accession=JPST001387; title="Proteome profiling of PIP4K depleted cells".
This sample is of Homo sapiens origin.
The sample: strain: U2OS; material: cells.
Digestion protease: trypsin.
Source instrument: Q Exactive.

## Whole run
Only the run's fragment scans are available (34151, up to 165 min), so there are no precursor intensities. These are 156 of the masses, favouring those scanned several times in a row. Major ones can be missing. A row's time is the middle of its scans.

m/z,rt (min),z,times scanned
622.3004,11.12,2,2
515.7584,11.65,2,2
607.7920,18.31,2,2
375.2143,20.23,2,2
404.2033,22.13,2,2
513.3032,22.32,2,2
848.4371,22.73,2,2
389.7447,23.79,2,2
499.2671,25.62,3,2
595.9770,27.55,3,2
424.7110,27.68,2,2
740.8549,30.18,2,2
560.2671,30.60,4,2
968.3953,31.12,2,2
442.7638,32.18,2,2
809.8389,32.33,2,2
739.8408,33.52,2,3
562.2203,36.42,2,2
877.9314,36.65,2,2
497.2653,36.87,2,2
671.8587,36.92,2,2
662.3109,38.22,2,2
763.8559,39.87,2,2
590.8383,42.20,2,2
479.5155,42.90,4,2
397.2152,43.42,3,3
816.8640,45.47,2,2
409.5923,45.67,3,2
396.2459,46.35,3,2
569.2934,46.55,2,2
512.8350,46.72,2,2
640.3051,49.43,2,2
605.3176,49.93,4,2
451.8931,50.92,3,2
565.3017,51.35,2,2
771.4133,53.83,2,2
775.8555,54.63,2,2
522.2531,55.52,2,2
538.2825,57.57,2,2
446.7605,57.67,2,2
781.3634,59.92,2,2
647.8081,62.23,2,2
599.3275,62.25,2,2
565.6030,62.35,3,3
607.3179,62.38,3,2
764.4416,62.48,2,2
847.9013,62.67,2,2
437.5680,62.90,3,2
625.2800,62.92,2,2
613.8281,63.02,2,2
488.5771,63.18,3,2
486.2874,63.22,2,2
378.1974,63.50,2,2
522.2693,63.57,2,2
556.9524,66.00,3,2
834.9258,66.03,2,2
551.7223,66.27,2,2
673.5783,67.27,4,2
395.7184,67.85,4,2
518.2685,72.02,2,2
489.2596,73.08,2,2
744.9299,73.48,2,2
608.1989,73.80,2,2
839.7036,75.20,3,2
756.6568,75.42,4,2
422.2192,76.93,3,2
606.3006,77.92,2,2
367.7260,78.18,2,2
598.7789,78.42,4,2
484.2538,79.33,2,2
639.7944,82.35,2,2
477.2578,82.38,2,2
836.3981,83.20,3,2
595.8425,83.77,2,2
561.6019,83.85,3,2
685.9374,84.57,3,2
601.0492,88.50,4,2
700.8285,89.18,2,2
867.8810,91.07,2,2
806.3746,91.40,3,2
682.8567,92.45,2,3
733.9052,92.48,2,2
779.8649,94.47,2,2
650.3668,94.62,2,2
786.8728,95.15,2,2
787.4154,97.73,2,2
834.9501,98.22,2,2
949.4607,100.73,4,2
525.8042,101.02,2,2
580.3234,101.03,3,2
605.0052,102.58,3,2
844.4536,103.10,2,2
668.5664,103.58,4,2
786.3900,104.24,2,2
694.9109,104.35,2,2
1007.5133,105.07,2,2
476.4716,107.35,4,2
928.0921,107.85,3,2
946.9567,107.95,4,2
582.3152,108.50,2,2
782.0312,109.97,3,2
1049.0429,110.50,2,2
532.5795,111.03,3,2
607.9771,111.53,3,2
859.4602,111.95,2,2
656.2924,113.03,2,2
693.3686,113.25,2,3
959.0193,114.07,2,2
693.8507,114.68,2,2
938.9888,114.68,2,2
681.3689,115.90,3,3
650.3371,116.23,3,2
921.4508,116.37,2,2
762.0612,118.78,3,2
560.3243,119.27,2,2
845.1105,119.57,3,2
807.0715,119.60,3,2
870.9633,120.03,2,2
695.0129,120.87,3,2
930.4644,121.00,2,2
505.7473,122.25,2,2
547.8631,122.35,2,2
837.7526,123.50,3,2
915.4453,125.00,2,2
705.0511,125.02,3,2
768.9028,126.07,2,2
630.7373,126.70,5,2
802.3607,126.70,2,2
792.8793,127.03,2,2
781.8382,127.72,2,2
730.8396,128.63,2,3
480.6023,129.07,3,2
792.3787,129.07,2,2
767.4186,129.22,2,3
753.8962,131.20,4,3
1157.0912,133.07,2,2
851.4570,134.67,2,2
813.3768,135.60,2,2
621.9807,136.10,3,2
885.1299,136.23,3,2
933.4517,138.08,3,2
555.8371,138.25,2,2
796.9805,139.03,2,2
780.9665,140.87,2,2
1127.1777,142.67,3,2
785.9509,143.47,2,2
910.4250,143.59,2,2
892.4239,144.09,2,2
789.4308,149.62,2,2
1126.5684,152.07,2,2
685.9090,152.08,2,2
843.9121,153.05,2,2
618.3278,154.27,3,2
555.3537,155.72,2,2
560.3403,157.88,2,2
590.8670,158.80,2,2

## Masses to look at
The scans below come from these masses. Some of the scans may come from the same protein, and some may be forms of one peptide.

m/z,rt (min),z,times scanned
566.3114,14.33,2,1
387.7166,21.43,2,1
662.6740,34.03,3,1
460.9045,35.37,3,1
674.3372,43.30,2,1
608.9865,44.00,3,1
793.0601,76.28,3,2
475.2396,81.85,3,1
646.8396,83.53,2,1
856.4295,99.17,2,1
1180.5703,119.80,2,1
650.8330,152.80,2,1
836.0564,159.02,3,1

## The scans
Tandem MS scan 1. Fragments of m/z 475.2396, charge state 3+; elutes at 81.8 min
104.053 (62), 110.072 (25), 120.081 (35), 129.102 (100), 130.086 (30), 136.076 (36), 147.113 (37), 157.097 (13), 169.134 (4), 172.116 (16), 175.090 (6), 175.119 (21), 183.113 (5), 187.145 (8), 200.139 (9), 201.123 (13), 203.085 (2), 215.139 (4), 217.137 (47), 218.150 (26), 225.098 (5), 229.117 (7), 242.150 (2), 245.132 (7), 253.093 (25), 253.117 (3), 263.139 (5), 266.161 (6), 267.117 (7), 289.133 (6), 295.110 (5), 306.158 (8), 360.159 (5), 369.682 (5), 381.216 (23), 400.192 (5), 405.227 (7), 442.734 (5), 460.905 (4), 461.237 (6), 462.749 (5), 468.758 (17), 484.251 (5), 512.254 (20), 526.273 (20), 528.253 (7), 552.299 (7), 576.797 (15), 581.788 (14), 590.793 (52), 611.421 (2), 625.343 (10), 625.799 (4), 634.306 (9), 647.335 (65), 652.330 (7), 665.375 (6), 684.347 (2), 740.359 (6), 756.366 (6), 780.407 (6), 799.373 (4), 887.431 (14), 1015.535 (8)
What each peak is: 147.113 -> y1, 218.150 -> y2, 381.216 -> y3, 512.254 -> y4, 625.343 -> y5, 740.359 -> y6, 887.431 -> y7, 1015.535 -> y8, 576.797 -> y9^2, 634.306 -> y10^2, 157.097 -> b1, 684.347 -> b5, 799.373 -> b6, 400.192 -> b6^2, 130.086 -> y1-17, 200.139 -> y2-18, 201.123 -> y2-17, 625.799 -> y10-17^2, 129.102 -> a1, 217.137 -> internal-LM-28, 225.098 -> internal-DH-28, 229.117 -> internal-DL, 245.132 -> internal-LM, 253.093 -> internal-DH, 266.161 -> internal-HK, 267.117 -> internal-MY-28, 295.110 -> internal-MY, 360.159 -> internal-DLM, 528.253 -> internal-DHKF, 104.053 -> imm. M, 110.072 -> imm. H, 120.081 -> imm. F, 136.076 -> imm. Y
Sequence: [Carbamyl]-LDHKFDLMYAK [0.85]

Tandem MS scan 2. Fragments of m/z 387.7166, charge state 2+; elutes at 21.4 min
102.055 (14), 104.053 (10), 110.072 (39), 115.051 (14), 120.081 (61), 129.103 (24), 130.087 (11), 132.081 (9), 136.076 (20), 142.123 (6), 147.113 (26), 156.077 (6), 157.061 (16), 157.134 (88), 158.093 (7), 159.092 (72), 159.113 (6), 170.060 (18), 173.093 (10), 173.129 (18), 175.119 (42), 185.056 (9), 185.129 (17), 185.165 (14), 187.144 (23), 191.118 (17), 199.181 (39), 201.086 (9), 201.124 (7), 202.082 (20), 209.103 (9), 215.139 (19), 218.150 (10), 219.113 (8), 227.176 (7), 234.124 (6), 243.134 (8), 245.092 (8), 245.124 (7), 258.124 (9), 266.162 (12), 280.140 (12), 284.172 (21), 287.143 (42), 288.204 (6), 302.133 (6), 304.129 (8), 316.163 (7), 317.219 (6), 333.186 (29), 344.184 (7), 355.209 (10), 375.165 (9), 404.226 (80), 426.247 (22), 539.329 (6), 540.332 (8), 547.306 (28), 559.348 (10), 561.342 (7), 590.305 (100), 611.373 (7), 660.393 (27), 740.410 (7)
What each peak is: 175.119 -> y1, 333.186 -> y3, 404.226 -> y4, 590.305 -> y5, 185.129 -> b2, 158.093 -> y1-17, 245.124 -> y2-17, 316.163 -> y3-17, 287.143 -> y5-17^2, 157.134 -> a2, 159.092 -> imm. W
Sequence: ALWAASR [0.95]

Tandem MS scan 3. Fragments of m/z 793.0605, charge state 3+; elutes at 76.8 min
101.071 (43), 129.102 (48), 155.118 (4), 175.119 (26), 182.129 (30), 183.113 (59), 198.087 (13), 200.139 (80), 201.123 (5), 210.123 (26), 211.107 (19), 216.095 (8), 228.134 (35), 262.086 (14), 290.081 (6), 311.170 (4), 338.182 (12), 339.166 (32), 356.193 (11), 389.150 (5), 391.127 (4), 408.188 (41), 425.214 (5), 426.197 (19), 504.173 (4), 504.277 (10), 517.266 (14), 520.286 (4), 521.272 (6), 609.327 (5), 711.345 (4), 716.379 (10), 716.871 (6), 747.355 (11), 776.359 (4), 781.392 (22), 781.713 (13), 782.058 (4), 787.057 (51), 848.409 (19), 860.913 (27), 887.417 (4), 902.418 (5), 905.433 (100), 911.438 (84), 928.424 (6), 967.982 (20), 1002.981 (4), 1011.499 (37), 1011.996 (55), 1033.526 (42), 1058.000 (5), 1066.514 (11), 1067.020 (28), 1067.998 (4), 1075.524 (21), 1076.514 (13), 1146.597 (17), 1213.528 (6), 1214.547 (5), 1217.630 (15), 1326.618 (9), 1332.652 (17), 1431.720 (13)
What each peak is: 175.119 -> y1, 504.277 -> y4, 747.355 -> y6, 848.409 -> y7, 905.433 -> y8, 1033.526 -> y9, 517.266 -> y9^2, 1146.597 -> y10, 609.327 -> y11^2, 716.379 -> y13^2, 860.913 -> y15^2, 911.438 -> y16^2, 967.982 -> y17^2, 1011.499 -> y18^2, 1075.524 -> y19^2, 228.134 -> b2, 356.193 -> b3, 887.417 -> y8-18, 902.418 -> y16-18^2, 1002.981 -> y18-17^2, 1066.514 -> y19-18^2, 1067.020 -> y19-17^2, 210.123 -> b2-18, 211.107 -> b2-17, 338.182 -> b3-18, 339.166 -> b3-17, 425.214 -> b4-18, 426.197 -> b4-17, 928.424 -> b8-18, 1214.547 -> b11-17, 101.071 -> a1, 200.139 -> a2, 787.057 -> precursor-18^3, 183.113 -> internal-SL-18, 198.087 -> internal-QS-18, 201.123 -> internal-SL, 216.095 -> internal-QS, 262.086 -> internal-TC[Carbamidomethyl], 290.081 -> internal-C[Carbamidomethyl]E, 389.150 -> internal-C[Carbamidomethyl]EV, 391.127 -> internal-TC[Carbamidomethyl]E, 504.173 -> internal-C[Carbamidomethyl]EVD, 1011.996 -> y18^2+i
Sequence: QVQSLTC[Carbamidomethyl]EVDALKGTNESLER [0.99]

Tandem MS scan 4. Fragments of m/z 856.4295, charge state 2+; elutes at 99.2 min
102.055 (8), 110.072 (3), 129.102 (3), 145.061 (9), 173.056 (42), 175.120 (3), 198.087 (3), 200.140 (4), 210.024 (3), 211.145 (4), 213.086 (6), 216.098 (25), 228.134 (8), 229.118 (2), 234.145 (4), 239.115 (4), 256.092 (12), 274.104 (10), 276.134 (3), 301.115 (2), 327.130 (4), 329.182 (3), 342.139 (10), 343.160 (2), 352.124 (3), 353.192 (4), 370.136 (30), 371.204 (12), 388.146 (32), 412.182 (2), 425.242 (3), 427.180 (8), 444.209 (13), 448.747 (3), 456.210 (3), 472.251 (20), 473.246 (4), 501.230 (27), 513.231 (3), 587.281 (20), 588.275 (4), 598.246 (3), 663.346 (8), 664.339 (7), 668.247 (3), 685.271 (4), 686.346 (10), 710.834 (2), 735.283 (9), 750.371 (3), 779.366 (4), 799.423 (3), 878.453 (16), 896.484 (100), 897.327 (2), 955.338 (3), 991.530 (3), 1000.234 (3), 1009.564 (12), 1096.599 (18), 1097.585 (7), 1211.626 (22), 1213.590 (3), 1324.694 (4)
What each peak is: 234.145 -> y2, 371.204 -> y3, 472.251 -> y4, 587.281 -> y5, 686.346 -> y6, 799.423 -> y7, 896.484 -> y8, 448.747 -> y8^2, 1009.564 -> y9, 1096.599 -> y10, 1211.626 -> y11, 173.056 -> b1, 274.104 -> b2, 388.146 -> b3, 501.230 -> b4, 129.102 -> y1-18, 353.192 -> y3-18, 256.092 -> b2-18, 370.136 -> b3-18, 598.246 -> b5-18, 145.061 -> a1, 198.087 -> internal-TN-18, 200.140 -> internal-NL-28, 211.145 -> internal-LP, 216.098 -> internal-TN, 228.134 -> internal-NL, 229.118 -> internal-LD, 239.115 -> internal-TH, 329.182 -> internal-TNL, 343.160 -> internal-NLD, 425.242 -> internal-PLVD, 444.209 -> internal-TNLD, 663.346 -> internal-PLVDTH, 102.055 -> imm. E, 110.072 -> imm. H
Sequence: [Carbamyl]-ETNLDSLPLVDTHSK [0.90]

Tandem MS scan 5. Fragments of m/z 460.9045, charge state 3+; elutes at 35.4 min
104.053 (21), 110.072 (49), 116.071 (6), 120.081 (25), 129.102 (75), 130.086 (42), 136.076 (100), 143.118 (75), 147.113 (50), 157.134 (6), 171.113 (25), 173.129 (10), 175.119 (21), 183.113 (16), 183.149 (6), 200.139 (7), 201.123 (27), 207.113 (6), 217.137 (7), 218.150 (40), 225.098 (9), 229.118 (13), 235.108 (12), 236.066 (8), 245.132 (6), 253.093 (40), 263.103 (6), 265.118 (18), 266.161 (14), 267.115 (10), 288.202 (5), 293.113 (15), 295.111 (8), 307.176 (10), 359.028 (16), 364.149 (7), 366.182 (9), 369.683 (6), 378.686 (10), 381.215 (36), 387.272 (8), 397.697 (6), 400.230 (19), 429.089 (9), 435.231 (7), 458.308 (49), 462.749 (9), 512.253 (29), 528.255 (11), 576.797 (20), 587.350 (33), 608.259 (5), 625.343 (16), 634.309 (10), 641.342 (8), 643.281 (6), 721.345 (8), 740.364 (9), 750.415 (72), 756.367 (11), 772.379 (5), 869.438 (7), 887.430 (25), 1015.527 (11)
Compared with scan 1, the neutral mass is about 43.01 Da lighter. Shared peaks include scan 1's y3, y4, y5, y6, y7, y8, y9^2 and y10^2. Moved by the same mass, divided by the ion's charge: that scan's b5 to 641.342, b6 to 756.367, b6^2 to 378.686.
What each peak is: 147.113 -> y1, 218.150 -> y2, 381.215 -> y3, 512.253 -> y4, 625.343 -> y5, 740.364 -> y6, 887.430 -> y7, 1015.527 -> y8, 576.797 -> y9^2, 634.309 -> y10^2, 229.118 -> b2, 641.342 -> b5, 756.367 -> b6, 378.686 -> b6^2, 435.231 -> b7^2, 129.102 -> y1-18, 130.086 -> y1-17, 200.139 -> y2-18, 369.683 -> b6-18^2, 201.123 -> a2, 207.113 -> internal-YA-28, 217.137 -> internal-LM-28, 225.098 -> internal-DH-28, 235.108 -> internal-YA, 245.132 -> internal-LM, 253.093 -> internal-DH, 263.103 -> internal-FD, 266.161 -> internal-HK, 267.115 -> internal-MY-28, 295.111 -> internal-MY, 528.255 -> internal-DHKF, 104.053 -> imm. M, 110.072 -> imm. H, 120.081 -> imm. F, 136.076 -> imm. Y
Sequence: LDHKFDLMYAK [0.99]

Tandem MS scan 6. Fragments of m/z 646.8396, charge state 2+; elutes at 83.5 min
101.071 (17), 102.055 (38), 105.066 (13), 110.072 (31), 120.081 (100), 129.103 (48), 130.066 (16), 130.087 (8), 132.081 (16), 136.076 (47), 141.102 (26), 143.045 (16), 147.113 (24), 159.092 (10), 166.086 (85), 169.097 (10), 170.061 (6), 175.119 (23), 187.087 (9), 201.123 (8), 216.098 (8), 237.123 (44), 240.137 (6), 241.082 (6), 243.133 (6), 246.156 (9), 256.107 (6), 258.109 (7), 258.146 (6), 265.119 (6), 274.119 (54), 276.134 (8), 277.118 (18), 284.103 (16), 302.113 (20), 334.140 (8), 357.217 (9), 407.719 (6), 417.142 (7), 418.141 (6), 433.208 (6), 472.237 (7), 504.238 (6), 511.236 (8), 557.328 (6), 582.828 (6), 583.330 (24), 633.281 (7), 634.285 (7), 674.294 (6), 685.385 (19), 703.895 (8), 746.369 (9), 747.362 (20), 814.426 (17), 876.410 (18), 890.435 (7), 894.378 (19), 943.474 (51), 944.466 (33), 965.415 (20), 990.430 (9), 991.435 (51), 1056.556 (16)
What each peak is: 166.086 -> y1, 237.123 -> y2, 357.217 -> b3, 557.328 -> b5, 685.385 -> b6, 814.426 -> b7, 407.719 -> b7^2, 943.474 -> b8, 472.237 -> b8^2, 1056.556 -> b9, 101.071 -> imm. Q, 102.055 -> imm. E, 120.081 -> imm. F
Sequence: KVESLQEEIAF [0.99]

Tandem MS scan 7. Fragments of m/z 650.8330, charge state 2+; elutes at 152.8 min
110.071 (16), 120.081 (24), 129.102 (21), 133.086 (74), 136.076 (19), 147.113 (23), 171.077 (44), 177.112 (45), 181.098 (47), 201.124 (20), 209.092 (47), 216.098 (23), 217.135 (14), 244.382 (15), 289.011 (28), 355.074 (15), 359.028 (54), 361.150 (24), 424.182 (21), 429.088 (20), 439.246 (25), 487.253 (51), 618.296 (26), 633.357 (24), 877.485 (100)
What each peak is: 147.113 -> y1, 633.357 -> y5, 877.485 -> y7, 439.246 -> y7^2, 209.092 -> b2, 424.182 -> b4, 129.102 -> y1-18, 181.098 -> a2, 216.098 -> internal-TN, 487.253 -> internal-PFLE, 618.296 -> internal-PFLEM, 120.081 -> imm. F
Sequence: [Gln->pyro-Glu]-QPTNPFLEMIK [0.90]

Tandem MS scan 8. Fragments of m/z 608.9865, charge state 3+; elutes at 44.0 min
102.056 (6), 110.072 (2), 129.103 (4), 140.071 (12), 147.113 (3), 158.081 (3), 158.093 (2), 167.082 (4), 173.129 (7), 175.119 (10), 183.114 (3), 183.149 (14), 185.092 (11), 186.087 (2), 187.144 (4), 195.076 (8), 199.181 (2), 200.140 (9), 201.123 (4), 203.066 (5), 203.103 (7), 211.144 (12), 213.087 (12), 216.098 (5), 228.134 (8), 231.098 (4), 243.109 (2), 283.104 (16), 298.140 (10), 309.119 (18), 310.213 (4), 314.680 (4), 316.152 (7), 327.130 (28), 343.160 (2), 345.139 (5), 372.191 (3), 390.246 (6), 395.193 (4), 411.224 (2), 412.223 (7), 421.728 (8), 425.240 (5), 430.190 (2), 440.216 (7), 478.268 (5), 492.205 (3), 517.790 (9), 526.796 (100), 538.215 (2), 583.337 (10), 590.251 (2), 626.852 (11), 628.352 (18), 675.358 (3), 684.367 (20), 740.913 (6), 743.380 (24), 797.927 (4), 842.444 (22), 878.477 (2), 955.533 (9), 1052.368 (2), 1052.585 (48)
What each peak is: 175.119 -> y1, 390.246 -> y3, 628.352 -> y5, 314.680 -> y5^2, 743.380 -> y6, 372.191 -> y6^2, 842.444 -> y7, 421.728 -> y7^2, 955.533 -> y8, 478.268 -> y8^2, 1052.585 -> y9, 526.796 -> y9^2, 583.337 -> y10^2, 626.852 -> y11^2, 684.367 -> y12^2, 740.913 -> y13^2, 797.927 -> y14^2, 231.098 -> b2, 345.139 -> b3, 158.093 -> y1-17, 517.790 -> y9-18^2, 675.358 -> y12-18^2, 213.087 -> b2-18, 327.130 -> b3-18, 440.216 -> b4-18, 102.056 -> a1, 203.103 -> a2, 173.129 -> internal-SL-28, 183.114 -> internal-SL-18, 183.149 -> internal-LP-28, 200.140 -> internal-NL-28, 201.123 -> internal-SL, 203.066 -> internal-DS, 211.144 -> internal-LP, 216.098 -> internal-TN, 228.134 -> internal-NL, 298.140 -> internal-LDS-18, 310.213 -> internal-PLV, 316.152 -> internal-LDS, 343.160 -> internal-NLD, 425.240 -> internal-PLVD, 430.190 -> internal-NLDS, 110.072 -> imm. H
Sequence: ETNLDSLPLVDTHSKR [0.99]

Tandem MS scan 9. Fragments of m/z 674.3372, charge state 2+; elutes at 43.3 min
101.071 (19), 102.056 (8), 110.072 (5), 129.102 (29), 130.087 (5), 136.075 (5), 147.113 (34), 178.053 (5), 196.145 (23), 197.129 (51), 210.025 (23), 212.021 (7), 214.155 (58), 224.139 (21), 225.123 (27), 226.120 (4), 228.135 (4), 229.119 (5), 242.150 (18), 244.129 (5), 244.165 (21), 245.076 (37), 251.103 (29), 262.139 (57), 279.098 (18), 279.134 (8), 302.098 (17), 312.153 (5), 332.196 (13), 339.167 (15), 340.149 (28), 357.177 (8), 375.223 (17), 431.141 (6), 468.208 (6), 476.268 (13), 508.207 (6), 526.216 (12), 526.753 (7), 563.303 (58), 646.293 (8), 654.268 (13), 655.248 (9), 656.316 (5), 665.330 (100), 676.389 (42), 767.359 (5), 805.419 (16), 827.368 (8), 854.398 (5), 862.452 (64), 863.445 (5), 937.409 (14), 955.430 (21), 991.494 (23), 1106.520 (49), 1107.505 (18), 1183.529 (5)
What each peak is: 147.113 -> y1, 262.139 -> y2, 375.223 -> y3, 476.268 -> y4, 563.303 -> y5, 676.389 -> y6, 862.452 -> y8, 991.494 -> y9, 1106.520 -> y10, 242.150 -> b2, 357.177 -> b3, 129.102 -> y1-18, 130.087 -> y1-17, 244.129 -> y2-18, 224.139 -> b2-18, 225.123 -> b2-17, 339.167 -> b3-18, 340.149 -> b3-17, 468.208 -> b4-18, 526.216 -> b5-17, 654.268 -> b6-18, 767.359 -> b7-18, 955.430 -> b9-18, 101.071 -> a1, 214.155 -> a2, 665.330 -> precursor-18^2, 229.119 -> internal-LD, 245.076 -> internal-DE, 302.098 -> internal-DEG, 431.141 -> internal-DEGE, 102.056 -> imm. E
Sequence: QLDEGEISTIDK [0.99]

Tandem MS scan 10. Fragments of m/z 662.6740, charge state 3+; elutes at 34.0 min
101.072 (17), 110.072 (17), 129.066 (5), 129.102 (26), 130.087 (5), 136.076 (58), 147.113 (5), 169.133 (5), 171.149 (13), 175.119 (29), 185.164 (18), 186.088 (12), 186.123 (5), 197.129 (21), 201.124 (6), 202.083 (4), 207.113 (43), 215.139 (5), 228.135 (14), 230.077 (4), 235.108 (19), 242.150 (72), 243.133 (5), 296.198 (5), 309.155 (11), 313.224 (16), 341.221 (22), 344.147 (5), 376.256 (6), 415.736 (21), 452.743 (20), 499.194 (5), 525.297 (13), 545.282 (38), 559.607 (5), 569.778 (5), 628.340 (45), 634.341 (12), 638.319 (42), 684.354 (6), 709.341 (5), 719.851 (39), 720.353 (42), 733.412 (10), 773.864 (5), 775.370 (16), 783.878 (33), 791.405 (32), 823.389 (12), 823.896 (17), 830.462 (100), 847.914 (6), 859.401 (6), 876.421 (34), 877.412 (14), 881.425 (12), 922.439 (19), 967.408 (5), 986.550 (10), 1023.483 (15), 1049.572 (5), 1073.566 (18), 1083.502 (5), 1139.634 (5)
What each peak is: 147.113 -> y1, 376.256 -> y3, 634.341 -> y5, 733.412 -> y6, 830.462 -> y7, 415.736 -> y7^2, 986.550 -> y9, 709.341 -> y13^2, 773.864 -> y14^2, 823.389 -> y15^2, 129.066 -> b2, 242.150 -> b3, 341.221 -> b4, 684.354 -> b7, 129.102 -> y1-18, 130.087 -> y1-17, 309.155 -> y5-17^2, 101.072 -> a2, 313.224 -> a4, 296.198 -> internal-VPV, 344.147 -> internal-VED, 823.896 -> y15^2+i
Sequence: GALVVEDNDSGVPVEETKK [0.99]

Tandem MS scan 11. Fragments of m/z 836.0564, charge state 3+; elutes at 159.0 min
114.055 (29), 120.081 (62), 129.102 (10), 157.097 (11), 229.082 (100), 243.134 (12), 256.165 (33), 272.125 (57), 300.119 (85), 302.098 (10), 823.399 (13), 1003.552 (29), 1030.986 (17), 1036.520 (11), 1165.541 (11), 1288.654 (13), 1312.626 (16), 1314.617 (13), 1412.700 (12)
What each peak is: 1036.520 -> y11, 1312.626 -> y13, 823.399 -> y16^2, 114.055 -> b1, 229.082 -> b2, 300.119 -> b3, 129.102 -> y1-18, 272.125 -> a3, 243.134 -> internal-EL, 302.098 -> internal-GDE, 120.081 -> imm. F
Sequence: [Acetyl]-ADAFGDELFSVFEGDSTTAAGTKK [0.90]

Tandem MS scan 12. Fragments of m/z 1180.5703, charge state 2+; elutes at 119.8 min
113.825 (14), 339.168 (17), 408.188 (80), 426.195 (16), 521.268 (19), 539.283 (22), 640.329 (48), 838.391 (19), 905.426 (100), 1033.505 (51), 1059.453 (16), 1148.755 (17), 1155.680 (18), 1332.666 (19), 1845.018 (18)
What each peak is: 905.426 -> y8, 1332.666 -> y12, 339.168 -> b3, 426.195 -> b4, 539.283 -> b5, 640.329 -> b6, 408.188 -> b4-18, 521.268 -> b5-18
Sequence: [Gln->pyro-Glu]-QVQSLTC[Carbamidomethyl]EVDALKGTNESLER [0.90]

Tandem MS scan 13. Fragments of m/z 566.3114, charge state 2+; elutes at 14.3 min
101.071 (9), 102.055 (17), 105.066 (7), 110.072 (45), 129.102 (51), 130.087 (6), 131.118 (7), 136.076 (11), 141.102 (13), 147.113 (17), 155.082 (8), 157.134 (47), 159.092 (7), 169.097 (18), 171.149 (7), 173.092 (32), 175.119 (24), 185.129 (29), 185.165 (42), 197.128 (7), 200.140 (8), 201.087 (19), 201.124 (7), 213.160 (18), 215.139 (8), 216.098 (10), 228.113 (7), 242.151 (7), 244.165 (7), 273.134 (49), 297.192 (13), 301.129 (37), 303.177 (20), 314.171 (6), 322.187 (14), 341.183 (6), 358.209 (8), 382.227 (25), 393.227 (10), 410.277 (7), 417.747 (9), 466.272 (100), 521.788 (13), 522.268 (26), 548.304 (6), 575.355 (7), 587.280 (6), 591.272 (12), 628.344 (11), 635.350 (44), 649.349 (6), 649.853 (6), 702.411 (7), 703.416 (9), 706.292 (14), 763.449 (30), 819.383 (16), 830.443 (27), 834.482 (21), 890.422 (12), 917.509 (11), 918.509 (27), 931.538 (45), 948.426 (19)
What each peak is: 175.119 -> y1, 322.187 -> y2, 393.227 -> y3, 522.268 -> y4, 635.350 -> y5, 763.449 -> y6, 382.227 -> y6^2, 834.482 -> y7, 417.747 -> y7^2, 931.538 -> y8, 466.272 -> y8^2, 201.087 -> b2, 521.788 -> y9-18^2, 173.092 -> a2, 297.192 -> internal-PAK, 410.277 -> internal-PAKI, 102.055 -> imm. E
Sequence: AEPAKIEAFR [0.99]
Apparently also in the isolation window: ALELDSNNEK, charge 2, m/z 566.78; its peaks: 147.113 -> y1, 185.129 -> b2, 314.171 -> b3, 591.272 -> y5, 819.383 -> y7, 948.426 -> y8

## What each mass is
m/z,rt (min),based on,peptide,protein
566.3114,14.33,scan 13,AEPAKIEAFR,PGK1
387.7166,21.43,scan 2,ALWAASR,IPO9
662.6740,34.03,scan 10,GALVVEDNDSGVPVEETKK,PUS7
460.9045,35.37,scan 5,LDHKFDLMYAK,TUBA1B (or a close relative)
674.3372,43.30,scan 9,QLDEGEISTIDK,P4HA1
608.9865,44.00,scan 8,ETNLDSLPLVDTHSKR,VIM
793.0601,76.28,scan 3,QVQSLTC[Carbamidomethyl]EVDALKGTNESLER,VIM
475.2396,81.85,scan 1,[Carbamyl]-LDHKFDLMYAK,TUBA1B (or a close relative)
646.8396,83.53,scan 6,KVESLQEEIAF,VIM
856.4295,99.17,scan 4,[Carbamyl]-ETNLDSLPLVDTHSK,VIM
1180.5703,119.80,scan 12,[Gln->pyro-Glu]-QVQSLTC[Carbamidomethyl]EVDALKGTNESLER,VIM
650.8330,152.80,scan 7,[Gln->pyro-Glu]-QPTNPFLEMIK,PDS5B
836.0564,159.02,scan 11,[Acetyl]-ADAFGDELFSVFEGDSTTAAGTKK,MTREX

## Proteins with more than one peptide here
- Scans 3, 4, 6, 8 and 12: 4 peptides of Vimentin (VIM, P08670). These scans cover residues 223-233, 322-342 and 425-440 of its 466 residues.